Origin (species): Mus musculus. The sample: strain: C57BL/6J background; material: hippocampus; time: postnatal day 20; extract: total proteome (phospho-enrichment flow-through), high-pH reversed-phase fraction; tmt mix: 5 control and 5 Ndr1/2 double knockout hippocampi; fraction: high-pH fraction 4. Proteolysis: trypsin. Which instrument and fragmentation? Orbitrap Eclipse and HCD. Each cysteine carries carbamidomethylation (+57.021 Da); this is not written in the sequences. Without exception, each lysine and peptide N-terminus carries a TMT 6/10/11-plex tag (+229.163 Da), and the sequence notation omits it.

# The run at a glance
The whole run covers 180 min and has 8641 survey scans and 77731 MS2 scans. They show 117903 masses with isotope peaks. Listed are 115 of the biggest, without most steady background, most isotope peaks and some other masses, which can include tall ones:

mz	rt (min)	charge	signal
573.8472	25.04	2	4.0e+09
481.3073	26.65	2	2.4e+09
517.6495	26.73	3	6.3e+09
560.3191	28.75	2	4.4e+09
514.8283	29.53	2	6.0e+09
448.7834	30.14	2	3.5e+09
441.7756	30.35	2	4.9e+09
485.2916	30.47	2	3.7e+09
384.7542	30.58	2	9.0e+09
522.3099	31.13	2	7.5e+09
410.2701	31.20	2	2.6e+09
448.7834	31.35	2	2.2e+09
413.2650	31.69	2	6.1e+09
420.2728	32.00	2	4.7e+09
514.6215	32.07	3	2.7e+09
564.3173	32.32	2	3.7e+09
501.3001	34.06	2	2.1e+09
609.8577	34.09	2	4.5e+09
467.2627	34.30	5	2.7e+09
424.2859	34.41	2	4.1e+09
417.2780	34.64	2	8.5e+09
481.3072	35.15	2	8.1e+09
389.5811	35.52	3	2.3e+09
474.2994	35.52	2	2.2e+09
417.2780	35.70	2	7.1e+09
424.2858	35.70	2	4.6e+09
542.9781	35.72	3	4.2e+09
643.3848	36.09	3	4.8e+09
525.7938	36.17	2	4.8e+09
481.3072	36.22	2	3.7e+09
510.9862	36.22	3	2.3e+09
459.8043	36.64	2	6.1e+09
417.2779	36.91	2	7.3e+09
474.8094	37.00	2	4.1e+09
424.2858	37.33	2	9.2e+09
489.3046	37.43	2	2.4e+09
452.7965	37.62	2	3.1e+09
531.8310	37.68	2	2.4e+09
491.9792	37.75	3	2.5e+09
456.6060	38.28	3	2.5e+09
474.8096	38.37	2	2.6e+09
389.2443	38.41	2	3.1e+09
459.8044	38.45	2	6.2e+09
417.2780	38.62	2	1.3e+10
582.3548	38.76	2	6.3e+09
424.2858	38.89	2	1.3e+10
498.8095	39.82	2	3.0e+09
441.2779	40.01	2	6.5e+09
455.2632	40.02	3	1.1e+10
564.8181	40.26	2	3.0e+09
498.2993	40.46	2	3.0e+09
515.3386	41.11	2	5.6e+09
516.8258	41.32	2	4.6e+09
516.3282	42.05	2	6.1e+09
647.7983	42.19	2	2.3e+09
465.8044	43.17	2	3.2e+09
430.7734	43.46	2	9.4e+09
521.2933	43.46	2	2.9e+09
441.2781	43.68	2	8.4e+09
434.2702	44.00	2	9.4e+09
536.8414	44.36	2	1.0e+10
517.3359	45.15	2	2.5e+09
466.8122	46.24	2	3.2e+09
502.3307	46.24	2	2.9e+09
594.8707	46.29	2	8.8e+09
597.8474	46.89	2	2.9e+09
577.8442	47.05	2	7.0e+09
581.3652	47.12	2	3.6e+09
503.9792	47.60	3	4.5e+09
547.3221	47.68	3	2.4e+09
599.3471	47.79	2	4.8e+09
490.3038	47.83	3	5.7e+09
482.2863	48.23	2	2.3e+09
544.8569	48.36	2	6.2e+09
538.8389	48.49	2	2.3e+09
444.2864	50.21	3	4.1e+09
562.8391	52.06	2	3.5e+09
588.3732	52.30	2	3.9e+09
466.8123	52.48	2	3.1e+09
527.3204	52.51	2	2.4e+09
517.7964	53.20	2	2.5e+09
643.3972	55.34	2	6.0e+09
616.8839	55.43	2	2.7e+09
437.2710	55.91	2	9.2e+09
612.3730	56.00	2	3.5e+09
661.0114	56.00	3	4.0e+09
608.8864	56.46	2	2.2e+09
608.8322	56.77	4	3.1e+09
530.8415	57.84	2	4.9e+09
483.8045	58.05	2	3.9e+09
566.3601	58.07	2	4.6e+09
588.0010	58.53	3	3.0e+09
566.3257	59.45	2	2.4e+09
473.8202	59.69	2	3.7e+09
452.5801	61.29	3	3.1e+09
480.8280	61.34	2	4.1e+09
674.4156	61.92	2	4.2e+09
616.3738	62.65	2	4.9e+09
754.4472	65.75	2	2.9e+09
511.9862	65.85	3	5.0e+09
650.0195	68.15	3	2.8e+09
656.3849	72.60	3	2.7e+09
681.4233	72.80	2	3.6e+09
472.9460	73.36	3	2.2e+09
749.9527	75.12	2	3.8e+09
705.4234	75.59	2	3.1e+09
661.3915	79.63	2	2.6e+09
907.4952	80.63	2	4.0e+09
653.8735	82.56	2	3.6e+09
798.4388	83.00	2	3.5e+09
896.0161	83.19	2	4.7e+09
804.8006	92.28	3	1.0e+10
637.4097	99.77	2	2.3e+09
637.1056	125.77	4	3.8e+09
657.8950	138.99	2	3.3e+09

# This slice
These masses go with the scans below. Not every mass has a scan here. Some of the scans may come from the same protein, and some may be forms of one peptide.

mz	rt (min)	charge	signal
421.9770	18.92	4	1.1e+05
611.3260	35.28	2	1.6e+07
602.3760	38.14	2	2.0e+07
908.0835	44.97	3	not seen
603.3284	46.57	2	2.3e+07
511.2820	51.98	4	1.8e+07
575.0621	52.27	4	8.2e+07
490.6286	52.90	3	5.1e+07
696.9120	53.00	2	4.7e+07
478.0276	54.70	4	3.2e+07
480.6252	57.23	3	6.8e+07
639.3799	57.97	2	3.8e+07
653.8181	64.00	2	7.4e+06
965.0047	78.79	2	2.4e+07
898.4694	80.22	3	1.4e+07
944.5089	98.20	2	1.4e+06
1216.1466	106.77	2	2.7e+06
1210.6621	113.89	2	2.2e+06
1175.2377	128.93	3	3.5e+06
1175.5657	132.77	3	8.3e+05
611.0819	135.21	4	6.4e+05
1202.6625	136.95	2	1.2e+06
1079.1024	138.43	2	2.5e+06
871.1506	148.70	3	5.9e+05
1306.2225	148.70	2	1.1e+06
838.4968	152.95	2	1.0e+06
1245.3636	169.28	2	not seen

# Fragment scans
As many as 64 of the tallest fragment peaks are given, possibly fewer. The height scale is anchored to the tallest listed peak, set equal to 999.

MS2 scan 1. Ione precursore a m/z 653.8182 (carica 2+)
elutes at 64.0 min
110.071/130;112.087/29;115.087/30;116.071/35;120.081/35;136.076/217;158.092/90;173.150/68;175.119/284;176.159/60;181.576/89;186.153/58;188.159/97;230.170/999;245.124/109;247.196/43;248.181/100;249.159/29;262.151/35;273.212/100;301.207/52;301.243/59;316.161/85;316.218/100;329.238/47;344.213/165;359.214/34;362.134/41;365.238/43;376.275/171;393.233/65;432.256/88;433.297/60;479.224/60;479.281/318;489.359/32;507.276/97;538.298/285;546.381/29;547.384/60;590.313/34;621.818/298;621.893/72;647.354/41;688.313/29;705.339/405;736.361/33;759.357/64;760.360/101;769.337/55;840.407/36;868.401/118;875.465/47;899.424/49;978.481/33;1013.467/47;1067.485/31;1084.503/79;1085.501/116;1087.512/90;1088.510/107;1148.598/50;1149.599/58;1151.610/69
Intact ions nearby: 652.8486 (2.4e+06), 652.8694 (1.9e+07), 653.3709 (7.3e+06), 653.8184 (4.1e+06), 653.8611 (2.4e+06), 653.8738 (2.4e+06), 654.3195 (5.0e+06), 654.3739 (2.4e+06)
Best match: NYM(+15.99)DYLSR (high)
Peaks accounted for:
230.170: cleaved tag
705.339: b4-CH4SO
479.281: a2
621.818: p-CH4SO++
538.298: y4
175.119: y1
136.076: immonium Y
344.213: b1
868.401: b5-CH4SO
245.124: y2-NH3
316.218: a1
507.276: b2
158.092: y1-NH3
769.337: b4
899.424: y7-CH4SO
262.151: y2
590.313: b3-CH4SO
736.361: y6-CH4SO
112.087: immonium R-NH3
Probable second peptide in the scan: VSSSGLDSLGR, 2+, precursor 653.86. Ions: y4 432.256, b5 647.354, b7 875.465, y10 978.481

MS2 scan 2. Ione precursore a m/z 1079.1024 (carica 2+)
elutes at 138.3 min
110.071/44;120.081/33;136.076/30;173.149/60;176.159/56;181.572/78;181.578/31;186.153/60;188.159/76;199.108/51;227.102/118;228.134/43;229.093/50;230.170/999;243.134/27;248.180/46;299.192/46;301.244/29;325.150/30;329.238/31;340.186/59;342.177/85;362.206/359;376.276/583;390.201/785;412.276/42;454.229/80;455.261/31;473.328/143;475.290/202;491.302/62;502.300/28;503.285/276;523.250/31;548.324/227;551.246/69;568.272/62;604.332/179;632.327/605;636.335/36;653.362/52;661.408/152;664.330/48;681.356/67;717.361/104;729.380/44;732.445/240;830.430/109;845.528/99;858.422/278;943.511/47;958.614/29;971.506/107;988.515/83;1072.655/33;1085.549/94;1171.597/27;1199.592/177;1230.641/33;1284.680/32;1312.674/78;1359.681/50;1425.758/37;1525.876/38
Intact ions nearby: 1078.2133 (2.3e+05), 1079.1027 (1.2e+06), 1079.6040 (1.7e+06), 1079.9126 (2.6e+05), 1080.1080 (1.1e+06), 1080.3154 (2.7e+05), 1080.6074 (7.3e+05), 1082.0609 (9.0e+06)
Best match: CIEPELNNLIALGDK (high)
Peaks accounted for:
230.170: cleaved tag
390.201: b1
632.327: b3
376.276: y1
362.206: a1
858.422: b5
503.285: b2
732.445: y5
548.324: y3
475.290: a2
604.332: a3
1199.592: b8
661.408: y4
227.102: EP internal
830.430: a5
971.506: b6
845.528: y6
1085.549: b7
342.177: LNN internal
454.229: PELN internal
1312.674: b9
681.356: PELNNL internal
491.302: y2
568.272: PELNN internal
340.186: IEP internal
199.108: EP-CO internal
229.093: NN internal
943.511: a6
729.380: b4
228.134: LN internal
1525.876: y12
1425.758: b10
1072.655: y8
1284.680: a9
455.261: LNNL internal
958.614: y7
243.134: IE internal
1171.597: a8

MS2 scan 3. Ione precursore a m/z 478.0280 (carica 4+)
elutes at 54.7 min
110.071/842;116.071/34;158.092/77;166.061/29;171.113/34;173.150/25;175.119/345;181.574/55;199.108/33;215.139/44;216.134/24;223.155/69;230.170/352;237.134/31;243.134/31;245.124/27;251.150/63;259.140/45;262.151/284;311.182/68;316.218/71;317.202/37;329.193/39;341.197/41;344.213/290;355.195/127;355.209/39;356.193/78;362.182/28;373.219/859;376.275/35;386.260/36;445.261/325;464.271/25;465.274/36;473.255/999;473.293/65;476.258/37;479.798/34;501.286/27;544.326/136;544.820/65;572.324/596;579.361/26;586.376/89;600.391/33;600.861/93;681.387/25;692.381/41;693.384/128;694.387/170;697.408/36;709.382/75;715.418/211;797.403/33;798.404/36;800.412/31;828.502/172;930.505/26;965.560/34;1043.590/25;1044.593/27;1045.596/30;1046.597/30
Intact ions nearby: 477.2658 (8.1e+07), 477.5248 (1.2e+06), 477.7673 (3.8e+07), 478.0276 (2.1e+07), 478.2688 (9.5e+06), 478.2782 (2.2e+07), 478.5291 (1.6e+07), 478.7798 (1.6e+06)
Best match: NEVHLEIKDPTR (high)
Peaks accounted for:
473.255: b2
373.219: y3
110.071: immonium H
572.324: b3
230.170: cleaved tag
175.119: y1
445.261: a2
344.213: b1
715.418: EIKD internal
355.195: b4++
600.861: y8++
586.376: IKD internal
356.193: y3-NH3
158.092: y1-NH3
709.382: b4
316.218: a1
223.155: HL-CO internal
473.293: KD internal
251.150: HL internal
259.140: y2-NH3
215.139: LE-CO internal
355.209: y3-H2O
476.258: b6++
479.798: y6++
171.113: PT-CO internal
199.108: PT internal
600.391: EIK internal
237.134: VH internal
243.134: LE internal
681.387: a4

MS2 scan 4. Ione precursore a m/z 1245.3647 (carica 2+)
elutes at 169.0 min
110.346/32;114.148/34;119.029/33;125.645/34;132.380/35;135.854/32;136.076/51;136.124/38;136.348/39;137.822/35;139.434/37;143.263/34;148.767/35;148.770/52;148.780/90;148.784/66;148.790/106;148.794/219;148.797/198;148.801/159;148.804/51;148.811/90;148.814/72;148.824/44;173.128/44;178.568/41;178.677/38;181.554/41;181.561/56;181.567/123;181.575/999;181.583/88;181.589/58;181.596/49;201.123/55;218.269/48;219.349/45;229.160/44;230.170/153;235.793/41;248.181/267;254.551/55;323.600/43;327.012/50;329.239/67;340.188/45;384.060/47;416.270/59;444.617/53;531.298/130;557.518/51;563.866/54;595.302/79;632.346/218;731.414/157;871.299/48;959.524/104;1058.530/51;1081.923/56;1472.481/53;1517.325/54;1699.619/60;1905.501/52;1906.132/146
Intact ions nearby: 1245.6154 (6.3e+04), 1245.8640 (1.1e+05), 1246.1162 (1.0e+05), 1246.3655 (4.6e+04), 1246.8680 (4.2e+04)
Best match: none found

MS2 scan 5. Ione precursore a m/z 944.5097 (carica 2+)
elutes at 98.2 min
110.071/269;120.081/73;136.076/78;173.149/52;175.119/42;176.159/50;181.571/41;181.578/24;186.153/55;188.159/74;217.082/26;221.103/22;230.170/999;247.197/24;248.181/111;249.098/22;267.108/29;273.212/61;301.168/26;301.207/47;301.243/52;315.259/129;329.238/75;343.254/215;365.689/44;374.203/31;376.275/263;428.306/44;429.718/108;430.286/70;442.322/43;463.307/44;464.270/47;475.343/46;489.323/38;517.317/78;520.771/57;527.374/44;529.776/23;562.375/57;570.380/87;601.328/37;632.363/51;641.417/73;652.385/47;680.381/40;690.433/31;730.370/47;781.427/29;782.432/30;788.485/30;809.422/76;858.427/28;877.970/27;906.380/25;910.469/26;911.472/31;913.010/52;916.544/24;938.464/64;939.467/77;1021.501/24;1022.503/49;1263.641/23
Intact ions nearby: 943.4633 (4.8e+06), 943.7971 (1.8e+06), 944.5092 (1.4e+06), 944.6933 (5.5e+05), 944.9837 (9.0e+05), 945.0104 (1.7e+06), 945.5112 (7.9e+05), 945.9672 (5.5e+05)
Best match: LSSYEEM(+15.99)LQSVK (high)
Peaks accounted for:
230.170: cleaved tag
376.275: y1
343.254: b1
315.259: a1
517.317: b3
136.076: immonium Y
809.422: b5
430.286: b2
938.464: b6
562.375: y3
652.385: a4
475.343: y2
680.381: b4
489.323: a3
690.433: y4
781.427: a5
910.469: a6
1021.501: b7-CH4SO

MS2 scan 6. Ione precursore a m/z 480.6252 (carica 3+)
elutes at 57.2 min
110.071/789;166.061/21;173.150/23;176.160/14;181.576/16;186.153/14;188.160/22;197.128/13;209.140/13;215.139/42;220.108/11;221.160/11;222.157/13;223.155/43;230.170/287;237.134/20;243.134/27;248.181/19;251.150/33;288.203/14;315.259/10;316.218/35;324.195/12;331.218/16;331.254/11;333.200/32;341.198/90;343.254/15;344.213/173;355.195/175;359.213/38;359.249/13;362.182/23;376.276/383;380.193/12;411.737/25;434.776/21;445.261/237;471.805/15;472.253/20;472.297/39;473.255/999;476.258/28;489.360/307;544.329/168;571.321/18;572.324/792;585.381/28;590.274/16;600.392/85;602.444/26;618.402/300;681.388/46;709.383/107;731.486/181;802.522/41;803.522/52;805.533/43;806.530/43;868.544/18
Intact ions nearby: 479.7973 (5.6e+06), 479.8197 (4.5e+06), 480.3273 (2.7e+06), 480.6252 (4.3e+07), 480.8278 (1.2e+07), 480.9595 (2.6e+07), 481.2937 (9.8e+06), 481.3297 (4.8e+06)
Against scan 3, the neutral mass is about 469.23 Da lighter. The peaks in common include scan 3's b1, b2, b3, b4, b4++ and b6++.
Best match: NEVHLEIK (high)
Peaks accounted for:
473.255: b2
572.324: b3
110.071: immonium H
376.276: y1
489.360: y2
618.402: y3
230.170: cleaved tag
445.261: a2
731.486: y4
355.195: b4++
344.213: b1
544.329: a3
709.383: b4
600.392: y3-H2O
681.388: a4
223.155: HL-CO internal
215.139: LE-CO internal
316.218: a1
251.150: HL internal
476.258: b6++
243.134: LE internal
411.737: b5++
362.182: HLE-H2O internal
434.776: y5++
237.134: VH internal
868.544: y5
209.140: VH-CO internal
359.249: y1-NH3
380.193: HLE internal

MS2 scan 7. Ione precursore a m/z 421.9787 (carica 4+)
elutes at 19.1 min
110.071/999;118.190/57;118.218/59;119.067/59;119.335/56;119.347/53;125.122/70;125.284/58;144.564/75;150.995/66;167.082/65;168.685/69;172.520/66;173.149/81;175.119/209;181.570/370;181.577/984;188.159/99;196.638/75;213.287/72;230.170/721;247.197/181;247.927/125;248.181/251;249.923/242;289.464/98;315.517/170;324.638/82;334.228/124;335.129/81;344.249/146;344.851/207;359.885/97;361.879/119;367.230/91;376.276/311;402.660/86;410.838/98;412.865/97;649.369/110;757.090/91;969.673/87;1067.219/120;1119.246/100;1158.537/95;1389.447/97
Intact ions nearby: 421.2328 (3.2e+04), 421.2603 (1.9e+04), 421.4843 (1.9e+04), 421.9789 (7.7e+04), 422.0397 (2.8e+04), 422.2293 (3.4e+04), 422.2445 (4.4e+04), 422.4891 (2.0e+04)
Best match: no peptide assigned

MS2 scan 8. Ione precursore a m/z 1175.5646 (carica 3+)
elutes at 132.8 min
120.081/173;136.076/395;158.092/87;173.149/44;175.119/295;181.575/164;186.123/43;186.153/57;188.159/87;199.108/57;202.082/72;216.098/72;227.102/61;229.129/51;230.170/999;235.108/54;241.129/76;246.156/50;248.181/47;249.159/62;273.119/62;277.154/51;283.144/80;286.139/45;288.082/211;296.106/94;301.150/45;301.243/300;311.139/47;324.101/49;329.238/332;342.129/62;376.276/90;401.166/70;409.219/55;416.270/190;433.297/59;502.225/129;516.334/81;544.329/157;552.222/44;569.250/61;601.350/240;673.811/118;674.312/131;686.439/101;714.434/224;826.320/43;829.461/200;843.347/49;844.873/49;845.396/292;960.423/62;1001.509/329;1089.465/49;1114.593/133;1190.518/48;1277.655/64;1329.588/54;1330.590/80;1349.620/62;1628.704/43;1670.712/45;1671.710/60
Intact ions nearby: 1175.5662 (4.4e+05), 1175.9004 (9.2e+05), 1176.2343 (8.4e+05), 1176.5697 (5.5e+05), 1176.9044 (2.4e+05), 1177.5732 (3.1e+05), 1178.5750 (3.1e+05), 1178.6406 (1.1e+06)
Best match: VSQGLN(+0.98)GDLYFSNVLPEDTREDYICYAR (high)
Peaks accounted for:
230.170: cleaved tag
136.076: immonium Y
329.238: b1
1001.509: b8
301.243: a1
175.119: y1
845.396: y6
601.350: b4
714.434: b5
288.082: N(+0.98)GD internal
829.461: b6
416.270: b2
120.081: immonium F
544.329: b3
1114.593: b9
674.312: y10++ isotope
502.225: EDTR internal
673.811: y10++
686.439: a5
296.106: CY-CO internal
158.092: y1-NH3
516.334: a3
1330.590: y10-NH3 isotope
283.144: YF-CO internal
216.098: SQ internal
202.082: SN internal
401.166: LN(+0.98)GD internal
1277.655: b10
249.159: LY-CO internal
342.129: PED internal
960.423: y7
273.119: SQG internal
227.102: PE internal
569.250: y4
1671.710: y13-NH3 isotope
199.108: PE-CO internal
409.219: y3
1329.588: y10-NH3
235.108: FS internal
277.154: LY internal
229.129: y2-NH3
246.156: y2
324.101: CY internal
1089.465: y8
311.139: YF internal
1670.712: y13-NH3
286.139: GLN(+0.98) internal
301.150: SNV internal
552.222: y4-NH3

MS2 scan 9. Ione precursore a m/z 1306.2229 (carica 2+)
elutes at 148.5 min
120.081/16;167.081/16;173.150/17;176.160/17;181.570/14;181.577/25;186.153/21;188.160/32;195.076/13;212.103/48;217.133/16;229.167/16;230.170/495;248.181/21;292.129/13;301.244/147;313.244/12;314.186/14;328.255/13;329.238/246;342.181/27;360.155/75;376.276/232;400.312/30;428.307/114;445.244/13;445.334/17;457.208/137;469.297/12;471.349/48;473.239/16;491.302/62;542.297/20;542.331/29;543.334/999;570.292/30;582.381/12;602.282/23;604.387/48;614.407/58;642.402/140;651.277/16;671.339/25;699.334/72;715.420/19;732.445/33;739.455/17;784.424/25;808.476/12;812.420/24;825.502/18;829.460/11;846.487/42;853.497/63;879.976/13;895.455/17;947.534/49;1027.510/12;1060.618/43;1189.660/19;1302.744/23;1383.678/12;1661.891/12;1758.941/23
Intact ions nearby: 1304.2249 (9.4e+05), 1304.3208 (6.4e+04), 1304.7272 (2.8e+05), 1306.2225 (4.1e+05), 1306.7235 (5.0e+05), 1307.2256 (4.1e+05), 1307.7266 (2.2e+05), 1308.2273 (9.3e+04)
Best match: VVDVPNPPFDLELTNQLDK (high)
Peaks accounted for:
543.334: b3
230.170: cleaved tag
329.238: b1
376.276: y1
301.244: a1
642.402: b4
457.208: PPFD internal
428.307: b2
360.155: PFD internal
699.334: PPFDLE internal
853.497: b6
491.302: y2
614.407: a4
947.534: y6
604.387: y3
212.103: PN internal
1060.618: y7
846.487: y5
732.445: y4
400.312: a2
570.292: PPFDL internal
342.181: PPF internal
1302.744: y9
1758.941: y13
602.282: PFDLE internal
1189.660: y8
715.420: y4-NH3
825.502: a6
739.455: b5
473.239: PFDL internal
120.081: immonium F
879.976: y13++
1661.891: y12
829.460: y5-NH3

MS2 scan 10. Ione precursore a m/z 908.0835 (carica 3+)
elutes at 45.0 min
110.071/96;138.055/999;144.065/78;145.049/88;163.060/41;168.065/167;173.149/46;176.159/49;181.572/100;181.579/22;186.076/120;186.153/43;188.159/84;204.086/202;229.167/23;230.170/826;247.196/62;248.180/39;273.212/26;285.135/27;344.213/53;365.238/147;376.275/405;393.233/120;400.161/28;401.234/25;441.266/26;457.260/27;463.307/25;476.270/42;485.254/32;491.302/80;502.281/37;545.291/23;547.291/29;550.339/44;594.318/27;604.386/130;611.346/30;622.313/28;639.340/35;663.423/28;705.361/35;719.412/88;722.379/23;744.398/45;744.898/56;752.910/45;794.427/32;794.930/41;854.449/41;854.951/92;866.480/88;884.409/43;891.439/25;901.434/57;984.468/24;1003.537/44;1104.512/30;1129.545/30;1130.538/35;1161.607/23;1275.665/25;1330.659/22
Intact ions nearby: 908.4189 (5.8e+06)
Best match: N(+1216.42)GTHFDIDK at M+1 (fairly high)
Peaks accounted for:
138.055: oxonium HexNAc fragment
230.170: cleaved tag
376.275: y1
204.086: oxonium HexNAc
168.065: oxonium HexNAc-2H2O
604.386: y3
186.076: oxonium HexNAc-H2O
110.071: immonium H
854.951: Y1++ isotope
866.480: y5
719.412: y4
491.302: y2
144.065: oxonium HexNAc fragment
901.434: b6
344.213: b1
752.910: Y0++
1003.537: y6
884.409: b6-NH3
854.449: Y1++
502.281: b3
639.340: b4
485.254: b3-NH3
611.346: a4
1129.545: b8
400.161: HFD internal
622.313: b4-NH3
285.135: HF internal
401.234: b2
1161.607: y8

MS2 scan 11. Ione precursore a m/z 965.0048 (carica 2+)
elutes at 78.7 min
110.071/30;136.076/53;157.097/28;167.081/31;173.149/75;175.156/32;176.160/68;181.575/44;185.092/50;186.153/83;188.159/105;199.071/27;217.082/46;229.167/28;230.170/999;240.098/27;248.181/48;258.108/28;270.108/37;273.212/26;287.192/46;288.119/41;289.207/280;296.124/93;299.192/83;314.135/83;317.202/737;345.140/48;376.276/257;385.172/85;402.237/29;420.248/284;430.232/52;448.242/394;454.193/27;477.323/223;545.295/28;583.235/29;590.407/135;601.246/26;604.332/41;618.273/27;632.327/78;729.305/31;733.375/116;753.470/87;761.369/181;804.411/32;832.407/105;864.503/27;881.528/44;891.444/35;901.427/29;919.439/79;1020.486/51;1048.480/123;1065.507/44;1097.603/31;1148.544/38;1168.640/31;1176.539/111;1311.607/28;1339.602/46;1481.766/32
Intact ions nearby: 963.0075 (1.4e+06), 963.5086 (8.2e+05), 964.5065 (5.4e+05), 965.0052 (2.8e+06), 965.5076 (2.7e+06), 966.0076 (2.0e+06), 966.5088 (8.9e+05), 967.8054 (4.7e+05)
Best match: SMPSEASEQYLTK (high)
Peaks accounted for:
230.170: cleaved tag
317.202: b1
448.242: b2
420.248: a2
289.207: a1
376.276: y1
477.323: y2
761.369: b5
590.407: y3
1048.480: b8
733.375: a5
1176.539: b9
832.407: b6
296.124: PSE-H2O internal
753.470: y4
385.172: PSEA internal
314.135: PSE internal
919.439: b7
632.327: b4
136.076: immonium Y
430.232: b2-H2O
1020.486: a8
185.092: PS internal
345.140: SEQ internal
1339.602: b10
217.082: SE internal
881.528: y5
604.332: a4
288.119: SEA internal
1148.544: a9
270.108: SEA-H2O internal
891.444: a7
804.411: a6
1481.766: y11
167.081: PS-H2O internal
1168.640: y8
1097.603: y7
901.427: b7-H2O
157.097: PS-CO internal
258.108: EQ internal
545.295: b3
1311.607: a10
864.503: y5-NH3
240.098: EQ-H2O internal
199.071: SE-H2O internal
601.246: PSEASE internal

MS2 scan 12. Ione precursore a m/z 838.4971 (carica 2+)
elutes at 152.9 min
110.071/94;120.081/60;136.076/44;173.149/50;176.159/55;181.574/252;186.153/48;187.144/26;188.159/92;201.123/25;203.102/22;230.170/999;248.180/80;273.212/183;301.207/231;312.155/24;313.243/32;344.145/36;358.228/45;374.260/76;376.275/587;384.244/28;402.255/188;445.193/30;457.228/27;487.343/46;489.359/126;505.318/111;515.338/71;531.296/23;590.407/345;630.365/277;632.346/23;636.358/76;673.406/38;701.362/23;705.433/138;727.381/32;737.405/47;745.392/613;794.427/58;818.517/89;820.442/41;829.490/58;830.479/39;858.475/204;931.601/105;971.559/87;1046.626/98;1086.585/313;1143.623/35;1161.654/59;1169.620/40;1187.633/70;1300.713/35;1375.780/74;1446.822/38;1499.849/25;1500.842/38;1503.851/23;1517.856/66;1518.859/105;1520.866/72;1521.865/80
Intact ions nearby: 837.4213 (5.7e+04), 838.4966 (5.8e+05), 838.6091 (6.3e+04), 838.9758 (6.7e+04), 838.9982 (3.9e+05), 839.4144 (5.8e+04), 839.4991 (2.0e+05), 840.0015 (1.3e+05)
Best match: ATLDDLLDTLK (high)
Peaks accounted for:
230.170: cleaved tag
745.392: b5
376.275: y1
590.407: y3
1086.585: b8
630.365: b4
301.207: b1
858.475: b6
402.255: b2
273.212: a1
705.433: y4
489.359: y2
931.601: y6
1046.626: y7
818.517: y5
971.559: b7
374.260: a2
1375.780: y10
515.338: b3
1187.633: b9
1161.654: y8
829.490: p-H2O++
487.343: a3
1169.620: b9-H2O
830.479: a6
344.145: LDD internal
1300.713: b10
727.381: b5-H2O
445.193: TLDD internal
384.244: b2-H2O
457.228: LDDL internal

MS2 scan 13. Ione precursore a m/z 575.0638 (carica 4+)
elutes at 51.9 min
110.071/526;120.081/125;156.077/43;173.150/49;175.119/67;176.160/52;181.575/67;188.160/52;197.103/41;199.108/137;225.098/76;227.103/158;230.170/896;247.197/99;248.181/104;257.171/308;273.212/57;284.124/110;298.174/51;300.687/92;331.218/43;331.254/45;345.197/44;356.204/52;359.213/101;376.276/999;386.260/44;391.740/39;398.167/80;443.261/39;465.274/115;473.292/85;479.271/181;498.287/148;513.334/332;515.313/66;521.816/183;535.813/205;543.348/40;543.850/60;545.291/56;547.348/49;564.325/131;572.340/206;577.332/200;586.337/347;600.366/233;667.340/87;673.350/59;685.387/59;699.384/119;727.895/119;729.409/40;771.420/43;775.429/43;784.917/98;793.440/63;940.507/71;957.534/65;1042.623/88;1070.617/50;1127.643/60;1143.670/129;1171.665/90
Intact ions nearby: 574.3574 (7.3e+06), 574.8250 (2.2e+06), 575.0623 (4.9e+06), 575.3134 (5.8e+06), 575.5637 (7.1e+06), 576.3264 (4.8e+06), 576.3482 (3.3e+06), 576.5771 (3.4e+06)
Best match: ERPPTFLTPEGNESHK (high)
Peaks accounted for:
376.276: y1
230.170: cleaved tag
110.071: immonium H
586.337: b8++
513.334: y2
257.171: y2++
600.366: y3
535.813: b7++
577.332: b8-H2O++
479.271: b6++
227.103: PE internal
498.287: b2-NH3
199.108: PT internal
1143.670: a8
120.081: immonium F
727.895: b11++
699.384: b10++
284.124: PEG internal
359.213: b1
784.917: b12++
300.687: y3++
1171.665: b8
1042.623: a7
398.167: PEGN internal
225.098: SH internal
940.507: b6-NH3
515.313: b2
957.534: b6
793.440: b5-NH3
356.204: y4-H2O++
298.174: b3-NH3++
1070.617: b7
331.218: a1
197.103: SH-CO internal
729.409: y4

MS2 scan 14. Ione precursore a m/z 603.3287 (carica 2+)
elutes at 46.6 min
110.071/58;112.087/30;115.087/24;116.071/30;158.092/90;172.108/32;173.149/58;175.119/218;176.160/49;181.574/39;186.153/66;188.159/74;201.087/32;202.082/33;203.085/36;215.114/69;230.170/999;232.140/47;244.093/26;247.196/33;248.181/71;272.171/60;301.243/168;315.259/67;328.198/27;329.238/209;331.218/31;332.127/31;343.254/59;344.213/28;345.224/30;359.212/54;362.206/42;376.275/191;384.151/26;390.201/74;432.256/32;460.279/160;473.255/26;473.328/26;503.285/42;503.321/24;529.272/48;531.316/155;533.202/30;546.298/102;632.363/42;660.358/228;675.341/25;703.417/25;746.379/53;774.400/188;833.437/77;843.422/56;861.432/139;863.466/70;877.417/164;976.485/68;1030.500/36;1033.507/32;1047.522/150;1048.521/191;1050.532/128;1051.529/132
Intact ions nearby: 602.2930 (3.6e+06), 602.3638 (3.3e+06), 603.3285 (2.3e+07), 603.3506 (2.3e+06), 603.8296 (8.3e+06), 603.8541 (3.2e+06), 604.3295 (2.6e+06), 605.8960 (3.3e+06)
Best match: VMAENSIGR (high)
Peaks accounted for:
230.170: cleaved tag
660.358: b4
175.119: y1
329.238: b1
774.400: b5
301.243: a1
877.417: y8
460.279: b2
531.316: b3
861.432: b6
546.298: y5
158.092: y1-NH3
833.437: a6
215.114: y2-NH3
843.422: b6-H2O
746.379: y7
529.272: y5-NH3
232.140: y2
632.363: a4
432.256: y4
332.127: MAE internal
345.224: y3
112.087: immonium R-NH3
328.198: y3-NH3
675.341: y6
503.321: a3

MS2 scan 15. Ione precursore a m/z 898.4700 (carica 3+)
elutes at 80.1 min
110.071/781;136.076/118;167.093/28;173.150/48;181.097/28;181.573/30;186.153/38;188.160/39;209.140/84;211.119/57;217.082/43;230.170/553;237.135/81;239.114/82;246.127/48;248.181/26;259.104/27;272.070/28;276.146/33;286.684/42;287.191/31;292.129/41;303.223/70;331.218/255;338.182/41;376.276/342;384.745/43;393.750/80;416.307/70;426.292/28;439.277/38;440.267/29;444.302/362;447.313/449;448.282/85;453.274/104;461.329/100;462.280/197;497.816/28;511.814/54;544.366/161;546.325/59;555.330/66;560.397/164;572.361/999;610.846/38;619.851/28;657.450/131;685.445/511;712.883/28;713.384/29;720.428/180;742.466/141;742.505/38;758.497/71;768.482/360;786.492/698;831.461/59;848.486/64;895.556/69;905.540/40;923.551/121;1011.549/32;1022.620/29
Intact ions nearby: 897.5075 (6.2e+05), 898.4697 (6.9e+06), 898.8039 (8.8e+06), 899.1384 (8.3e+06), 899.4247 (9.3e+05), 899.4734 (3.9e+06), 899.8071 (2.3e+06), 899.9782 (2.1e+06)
Best match: TLQITHVSEADSGNYQCIAK (high)
Peaks accounted for:
572.361: b3
110.071: immonium H
786.492: b5
230.170: cleaved tag
685.445: b4
447.313: y2
444.302: b2
768.482: b5-H2O
376.276: y1
331.218: b1
462.280: b6++
720.428: y4
560.397: y3
544.366: a3
657.450: a4
923.551: b6
136.076: immonium Y
453.274: b6-H2O++
209.140: HV-CO internal
239.114: TH internal
237.135: HV internal
758.497: a5
303.223: a1
416.307: a2
895.556: a6
555.330: b8++
848.486: y5
831.461: y5-NH3
546.325: b8-H2O++
211.119: TH-CO internal
511.814: b7++
217.082: SE internal
292.129: YQ internal
338.182: THV internal
905.540: b6-H2O
610.846: b9-H2O++
1011.549: y6
713.384: b11++ isotope
1022.620: b7
712.883: b11++
426.292: b2-H2O
619.851: b9++
259.104: SGN internal

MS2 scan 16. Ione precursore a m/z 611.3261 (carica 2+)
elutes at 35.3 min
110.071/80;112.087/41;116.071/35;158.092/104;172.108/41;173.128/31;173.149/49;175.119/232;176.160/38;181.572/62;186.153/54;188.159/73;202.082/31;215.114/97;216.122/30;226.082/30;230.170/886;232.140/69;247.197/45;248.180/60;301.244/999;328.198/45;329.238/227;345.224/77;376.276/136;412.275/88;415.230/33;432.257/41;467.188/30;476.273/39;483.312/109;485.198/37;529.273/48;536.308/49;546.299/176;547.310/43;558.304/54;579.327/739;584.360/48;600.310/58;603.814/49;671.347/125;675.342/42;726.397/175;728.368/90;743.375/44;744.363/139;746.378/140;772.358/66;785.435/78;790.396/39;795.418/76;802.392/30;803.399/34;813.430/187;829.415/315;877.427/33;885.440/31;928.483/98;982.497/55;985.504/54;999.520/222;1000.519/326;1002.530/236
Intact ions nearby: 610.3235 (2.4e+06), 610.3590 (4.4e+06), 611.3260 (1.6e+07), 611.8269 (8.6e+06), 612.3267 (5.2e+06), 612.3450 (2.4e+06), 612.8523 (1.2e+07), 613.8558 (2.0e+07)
Relative to scan 14, the neutral mass is about 15.99 Da heavier. The peaks in common include scan 14's b1, y1, y2, y3, y4, y5, y6 and y7. Moved by the same mass: scan 14's b2 to 476.273, b3 to 547.310, b5 to 790.396, b6 to 877.427.
Best match: VM(+15.99)AENSIGR (high)
Peaks accounted for:
301.244: a1
230.170: cleaved tag
579.327: p-CH4SO++
829.415: y8-CH4SO
175.119: y1
329.238: b1
813.430: b6-CH4SO
546.299: y5
726.397: b5-CH4SO
746.378: y7
483.312: b3-CH4SO
158.092: y1-NH3
215.114: y2-NH3
728.368: y7-H2O
412.275: b2-CH4SO
345.224: y3
232.140: y2
529.273: y5-NH3
328.198: y3-NH3
547.310: b3
675.342: y6
112.087: immonium R-NH3
432.257: y4
476.273: b2
790.396: b5
415.230: y4-NH3
877.427: b6

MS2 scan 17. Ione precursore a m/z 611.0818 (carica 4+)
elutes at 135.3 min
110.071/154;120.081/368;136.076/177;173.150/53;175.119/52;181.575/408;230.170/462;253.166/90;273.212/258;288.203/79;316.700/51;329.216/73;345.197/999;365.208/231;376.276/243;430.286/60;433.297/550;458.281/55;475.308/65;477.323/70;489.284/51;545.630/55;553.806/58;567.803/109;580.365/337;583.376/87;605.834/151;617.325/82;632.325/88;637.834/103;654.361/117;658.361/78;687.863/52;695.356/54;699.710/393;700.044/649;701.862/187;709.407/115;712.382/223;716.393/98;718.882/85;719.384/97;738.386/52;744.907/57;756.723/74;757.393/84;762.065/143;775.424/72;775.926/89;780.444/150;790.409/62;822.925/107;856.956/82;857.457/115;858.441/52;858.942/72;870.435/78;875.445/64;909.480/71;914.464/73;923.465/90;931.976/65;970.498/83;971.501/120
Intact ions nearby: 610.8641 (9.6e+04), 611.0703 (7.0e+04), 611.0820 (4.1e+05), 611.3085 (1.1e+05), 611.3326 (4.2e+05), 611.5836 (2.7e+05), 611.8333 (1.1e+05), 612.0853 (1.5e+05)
Best match: DIRDYLEERLEAEFGK (high)
Peaks accounted for:
345.197: b1
700.044: y15+++ isotope
433.297: y2
230.170: cleaved tag
699.710: y15+++
120.081: immonium F
580.365: y3
376.276: y1
365.208: b4++
712.382: b4-NH3
701.862: b9-NH3++
136.076: immonium Y
780.444: y5
654.361: y9++
709.407: y4
857.457: y12++ isotope
567.803: b7++
822.925: b11-NH3++
719.384: y10++ isotope
775.926: y11++ isotope
632.325: b8++
718.882: y10++
856.956: y12++
914.464: y13++
775.424: y11++
858.942: b12-NH3++ isotope
909.480: y6
875.445: b5-NH3
430.286: a2
458.281: b2
858.441: b12-NH3++

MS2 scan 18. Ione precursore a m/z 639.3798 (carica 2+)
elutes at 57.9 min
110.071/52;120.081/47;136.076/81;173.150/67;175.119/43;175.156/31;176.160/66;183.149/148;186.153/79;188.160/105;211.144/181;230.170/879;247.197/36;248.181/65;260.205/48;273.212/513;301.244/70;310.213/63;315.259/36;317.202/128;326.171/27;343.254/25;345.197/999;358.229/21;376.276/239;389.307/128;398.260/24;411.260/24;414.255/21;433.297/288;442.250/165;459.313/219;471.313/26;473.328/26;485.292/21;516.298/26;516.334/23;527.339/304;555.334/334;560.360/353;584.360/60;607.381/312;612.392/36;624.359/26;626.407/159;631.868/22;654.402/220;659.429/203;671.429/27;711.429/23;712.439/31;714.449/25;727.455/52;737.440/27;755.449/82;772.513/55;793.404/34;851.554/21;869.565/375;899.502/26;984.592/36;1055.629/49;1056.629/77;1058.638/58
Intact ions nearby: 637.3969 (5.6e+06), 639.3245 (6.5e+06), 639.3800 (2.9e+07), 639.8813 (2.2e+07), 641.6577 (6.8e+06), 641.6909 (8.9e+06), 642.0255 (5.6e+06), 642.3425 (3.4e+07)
Best match: DPLVTM(+15.99)K (high)
Peaks accounted for:
345.197: b1
230.170: cleaved tag
869.565: y6-CH4SO
560.360: y3-CH4SO
555.334: b3
607.381: p-CH4SO++
527.339: a3
376.276: y1
654.402: b4
459.313: y2-CH4SO
659.429: y4-CH4SO
442.250: b2
626.407: a4
317.202: a1
755.449: b5
310.213: PLV internal
772.513: y5-CH4SO
727.455: a5
737.440: b5-H2O
624.359: y3
411.260: PLVT internal
414.255: a2

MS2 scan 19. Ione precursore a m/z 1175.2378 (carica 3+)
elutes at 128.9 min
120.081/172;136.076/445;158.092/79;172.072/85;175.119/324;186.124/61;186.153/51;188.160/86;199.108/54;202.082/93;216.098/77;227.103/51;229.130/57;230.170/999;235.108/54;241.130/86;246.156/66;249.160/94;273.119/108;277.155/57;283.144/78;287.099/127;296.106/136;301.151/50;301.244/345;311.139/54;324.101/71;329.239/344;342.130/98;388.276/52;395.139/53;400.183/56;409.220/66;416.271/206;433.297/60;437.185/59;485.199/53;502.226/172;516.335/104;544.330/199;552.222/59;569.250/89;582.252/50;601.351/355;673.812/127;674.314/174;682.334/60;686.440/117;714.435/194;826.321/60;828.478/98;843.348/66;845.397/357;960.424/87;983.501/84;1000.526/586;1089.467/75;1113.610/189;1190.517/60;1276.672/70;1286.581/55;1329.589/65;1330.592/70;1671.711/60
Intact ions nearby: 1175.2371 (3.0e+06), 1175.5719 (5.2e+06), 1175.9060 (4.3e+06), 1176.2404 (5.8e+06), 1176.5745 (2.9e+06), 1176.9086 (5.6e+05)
Relative to scan 8, this peptide measures about 0.98 Da lighter. Shared peaks include that scan's y1, y2, y3, y4, y6, y7, y8 and y10++. Moved by the same mass: scan 8's b6 to 828.478, b8 to 1000.526, b9 to 1113.610, b10 to 1276.672.
Best match: VSQGLNGDLYFSNVLPEDTREDYICYAR (high)
Peaks accounted for:
230.170: cleaved tag
1000.526: b8
136.076: immonium Y
845.397: y6
601.351: b4
301.244: a1
329.239: b1
175.119: y1
416.271: b2
544.330: b3
714.435: b5
1113.610: b9
674.314: y10++ isotope
502.226: EDTR internal
120.081: immonium F
296.106: CY-CO internal
673.812: y10++
287.099: NGD internal
686.440: a5
273.119: SQG internal
516.335: a3
828.478: b6
342.130: PED internal
249.160: LY-CO internal
202.082: SN internal
569.250: y4
960.424: y7
172.072: NG internal
983.501: b8-NH3
158.092: y1-NH3
283.144: YF-CO internal
216.098: SQ internal
1089.467: y8
324.101: CY internal
1276.672: b10
1330.592: y10-NH3 isotope
246.156: y2
409.220: y3
1329.589: y10-NH3
682.334: y5
552.222: y4-NH3
437.185: YIC internal
277.155: LY internal
229.130: y2-NH3
400.183: LNGD internal
199.108: PE-CO internal
311.139: YF internal
235.108: FS internal
395.139: CYA internal
388.276: a2
227.103: PE internal
301.151: SNV internal

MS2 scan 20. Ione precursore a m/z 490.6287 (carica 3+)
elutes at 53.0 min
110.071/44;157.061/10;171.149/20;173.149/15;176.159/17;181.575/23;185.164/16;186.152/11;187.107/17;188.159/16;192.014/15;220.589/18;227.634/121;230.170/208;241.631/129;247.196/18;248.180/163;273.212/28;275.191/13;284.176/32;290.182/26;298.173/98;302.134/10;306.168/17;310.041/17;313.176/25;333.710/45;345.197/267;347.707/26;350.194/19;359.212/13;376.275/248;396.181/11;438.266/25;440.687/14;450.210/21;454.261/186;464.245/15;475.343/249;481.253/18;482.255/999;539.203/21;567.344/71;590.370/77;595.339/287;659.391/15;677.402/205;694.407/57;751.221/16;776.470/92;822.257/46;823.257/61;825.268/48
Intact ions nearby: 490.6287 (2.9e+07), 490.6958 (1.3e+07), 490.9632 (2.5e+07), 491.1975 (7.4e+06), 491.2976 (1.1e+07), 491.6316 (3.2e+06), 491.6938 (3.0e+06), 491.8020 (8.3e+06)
Best match: DHLVVSDVK (high)
Peaks accounted for:
482.255: b2
595.339: b3
345.197: b1
475.343: y2
376.275: y1
230.170: cleaved tag
677.402: y4
454.261: a2
241.631: b2++
298.173: b3++
776.470: y5
590.370: y3
567.344: a3
694.407: b4
110.071: immonium H
347.707: b4++
187.107: VS internal
464.245: b2-H2O
659.391: y4-H2O
302.134: VSD internal

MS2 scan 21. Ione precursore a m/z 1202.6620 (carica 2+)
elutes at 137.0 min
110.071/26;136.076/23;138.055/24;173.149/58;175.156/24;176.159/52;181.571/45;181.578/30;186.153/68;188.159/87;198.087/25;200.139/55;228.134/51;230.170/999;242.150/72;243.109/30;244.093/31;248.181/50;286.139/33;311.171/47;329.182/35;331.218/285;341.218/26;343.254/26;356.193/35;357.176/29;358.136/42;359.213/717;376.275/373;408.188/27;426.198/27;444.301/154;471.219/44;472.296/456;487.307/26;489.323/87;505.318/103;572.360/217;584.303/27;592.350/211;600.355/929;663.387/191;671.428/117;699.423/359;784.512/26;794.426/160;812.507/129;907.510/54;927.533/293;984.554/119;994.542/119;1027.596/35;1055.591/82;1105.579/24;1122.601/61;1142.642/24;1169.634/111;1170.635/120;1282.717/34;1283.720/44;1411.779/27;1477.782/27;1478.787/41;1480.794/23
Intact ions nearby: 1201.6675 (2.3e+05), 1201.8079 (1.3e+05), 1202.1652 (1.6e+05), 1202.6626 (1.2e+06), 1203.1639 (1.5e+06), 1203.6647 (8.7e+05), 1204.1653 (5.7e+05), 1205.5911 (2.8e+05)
Best match: ELQVLDGANIQSIMASEK (high)
Peaks accounted for:
230.170: cleaved tag
600.355: b3
359.213: b1
472.296: b2
376.275: y1
699.423: b4
927.533: b6
331.218: a1
572.360: a3
592.350: y3
663.387: y4
794.426: y5
444.301: a2
812.507: b5
1170.635: b9 isotope
984.554: b7
994.542: y7
671.428: a4
1169.634: b9
505.318: y2
1055.591: b8
242.150: LQ internal
1122.601: y8
200.139: QV-CO internal
907.510: y6
228.134: QV internal
311.171: IQS-H2O internal
1283.720: b10 isotope
358.136: DGAN internal
1478.787: y12 isotope
329.182: IQS internal
1027.596: a8
356.193: NIQ internal
1282.717: b10
286.139: LDG internal
244.093: DGA internal
243.109: GAN internal
357.176: LDGA internal
1477.782: y12
341.218: LQV internal
784.512: a5
487.307: y2-H2O
1105.579: y8-NH3
1480.794: b12-NH3

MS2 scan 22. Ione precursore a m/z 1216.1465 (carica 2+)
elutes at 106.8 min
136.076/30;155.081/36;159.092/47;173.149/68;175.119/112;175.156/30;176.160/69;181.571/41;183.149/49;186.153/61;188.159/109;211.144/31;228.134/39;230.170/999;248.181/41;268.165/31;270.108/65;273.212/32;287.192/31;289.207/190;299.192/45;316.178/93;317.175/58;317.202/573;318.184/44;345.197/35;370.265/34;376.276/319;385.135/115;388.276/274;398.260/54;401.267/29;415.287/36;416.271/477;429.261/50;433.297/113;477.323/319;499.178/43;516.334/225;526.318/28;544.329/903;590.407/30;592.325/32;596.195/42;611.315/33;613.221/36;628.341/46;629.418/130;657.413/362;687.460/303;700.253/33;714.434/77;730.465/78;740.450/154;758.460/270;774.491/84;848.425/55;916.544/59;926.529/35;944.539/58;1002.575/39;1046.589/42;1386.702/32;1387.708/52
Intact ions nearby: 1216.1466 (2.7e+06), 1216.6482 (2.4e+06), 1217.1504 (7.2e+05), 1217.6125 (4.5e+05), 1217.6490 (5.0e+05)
Best match: SVQLTWTPGDDNNSPITK (high)
Peaks accounted for:
230.170: cleaved tag
544.329: b3
317.202: b1
416.271: b2
657.413: b4
477.323: y2
376.276: y1
687.460: y4
388.276: a2
758.460: b5
516.334: a3
289.207: a1
740.450: b5-H2O
629.418: a4
385.135: PGDD internal
774.491: y5
730.465: a5
270.108: PGD internal
916.544: a6
944.539: b6
398.260: b2-H2O
1387.708: y11 isotope
183.149: PI-CO internal
159.092: immonium W
499.178: PGDDN internal
228.134: VQ internal
1002.575: y7
613.221: PGDDNN internal
155.081: PG internal
926.529: b6-H2O
1386.702: y11
211.144: PI internal
590.407: y3
526.318: b3-H2O

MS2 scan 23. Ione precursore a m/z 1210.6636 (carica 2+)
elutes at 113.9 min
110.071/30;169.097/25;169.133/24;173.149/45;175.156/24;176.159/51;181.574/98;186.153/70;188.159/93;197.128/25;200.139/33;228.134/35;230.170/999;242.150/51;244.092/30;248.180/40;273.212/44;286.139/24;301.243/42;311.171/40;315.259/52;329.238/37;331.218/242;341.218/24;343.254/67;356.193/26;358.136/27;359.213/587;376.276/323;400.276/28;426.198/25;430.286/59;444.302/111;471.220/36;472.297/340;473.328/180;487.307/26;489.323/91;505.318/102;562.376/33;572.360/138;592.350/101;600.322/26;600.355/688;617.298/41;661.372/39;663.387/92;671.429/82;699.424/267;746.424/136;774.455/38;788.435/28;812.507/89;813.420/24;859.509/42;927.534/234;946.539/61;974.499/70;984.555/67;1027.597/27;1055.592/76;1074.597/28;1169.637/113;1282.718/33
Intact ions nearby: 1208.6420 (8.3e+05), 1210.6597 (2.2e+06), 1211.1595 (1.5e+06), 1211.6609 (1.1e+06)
Compared with scan 21, the neutral mass is about 16.00 Da heavier. The peaks in common include scan 21's b7, b8, b9, b10, y1, y2, y3 and y4.
Best match: ELQVLDGANIQSIM(+15.99)ASEK (high)
Peaks accounted for:
230.170: cleaved tag
600.355: b3
359.213: b1
472.297: b2
376.276: y1
699.424: b4
331.218: a1
927.534: b6
572.360: a3
746.424: y5-CH4SO
1169.637: b9
444.302: a2
505.318: y2
592.350: y3
663.387: y4
812.507: b5
671.429: a4
1055.592: b8
984.555: b7
946.539: y7-CH4SO
242.150: LQ internal
859.509: y6-CH4SO
228.134: QV internal
200.139: QV-CO internal
1282.718: b10
244.092: DGA internal
1074.597: y8-CH4SO
1027.597: a8
358.136: DGAN internal
356.193: NIQ internal
487.307: y2-H2O
286.139: LDG internal
341.218: LQV internal

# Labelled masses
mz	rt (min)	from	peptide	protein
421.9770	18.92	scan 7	unlabelled	-
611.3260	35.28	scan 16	VM(+15.99)AENSIGR	Nrcam
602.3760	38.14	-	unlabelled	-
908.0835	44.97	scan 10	N(+1216.42)GTHFDIDK at M+1	Nrcam
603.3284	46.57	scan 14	VMAENSIGR	Nrcam
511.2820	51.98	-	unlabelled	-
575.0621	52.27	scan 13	ERPPTFLTPEGNESHK	Nrcam
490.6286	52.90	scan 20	DHLVVSDVK	Nrcam
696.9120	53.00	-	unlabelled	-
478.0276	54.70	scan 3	NEVHLEIKDPTR	Nrcam
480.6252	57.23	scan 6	NEVHLEIK	Nrcam
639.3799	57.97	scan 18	DPLVTM(+15.99)K	Nrcam
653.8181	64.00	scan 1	NYM(+15.99)DYLSR	Exoc1
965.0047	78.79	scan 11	SMPSEASEQYLTK	Nrcam
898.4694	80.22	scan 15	TLQITHVSEADSGNYQCIAK	Nrcam
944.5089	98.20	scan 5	LSSYEEM(+15.99)LQSVK	Exoc1
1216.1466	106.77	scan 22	SVQLTWTPGDDNNSPITK	Nrcam
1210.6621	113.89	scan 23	ELQVLDGANIQSIM(+15.99)ASEK	Exoc1
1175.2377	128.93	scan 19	VSQGLNGDLYFSNVLPEDTREDYICYAR	Nrcam
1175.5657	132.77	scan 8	VSQGLN(+0.98)GDLYFSNVLPEDTREDYICYAR	Nrcam
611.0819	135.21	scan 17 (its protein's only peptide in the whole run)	DIRDYLEERLEAEFGK	Scly (rests on one peptide)
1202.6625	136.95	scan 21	ELQVLDGANIQSIMASEK	Exoc1
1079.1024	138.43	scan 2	CIEPELNNLIALGDK	Exoc1
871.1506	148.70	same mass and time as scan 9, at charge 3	VVDVPNPPFDLELTNQLDK	a variant or close relative of Nrcam
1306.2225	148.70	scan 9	VVDVPNPPFDLELTNQLDK	a variant or close relative of Nrcam
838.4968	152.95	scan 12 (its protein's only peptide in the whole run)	ATLDDLLDTLK	Cep131 (rests on one peptide)
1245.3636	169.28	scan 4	unlabelled	-

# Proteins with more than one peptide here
- Scans 1, 2, 5, 21 and 23: 4 peptides of Exocyst complex component 1 (Exoc1, Q8R3S6). These scans cover residues 195-212, 235-246, 409-416 and 589-603 of its 894 residues.
- Scans 3, 6, 8, 9, 10, 11, 13, 14, 15, 16, 18, 19, 20 and 22: 12 peptides of Neuronal cell adhesion molecule (Nrcam, Q810U4) or of its close relatives.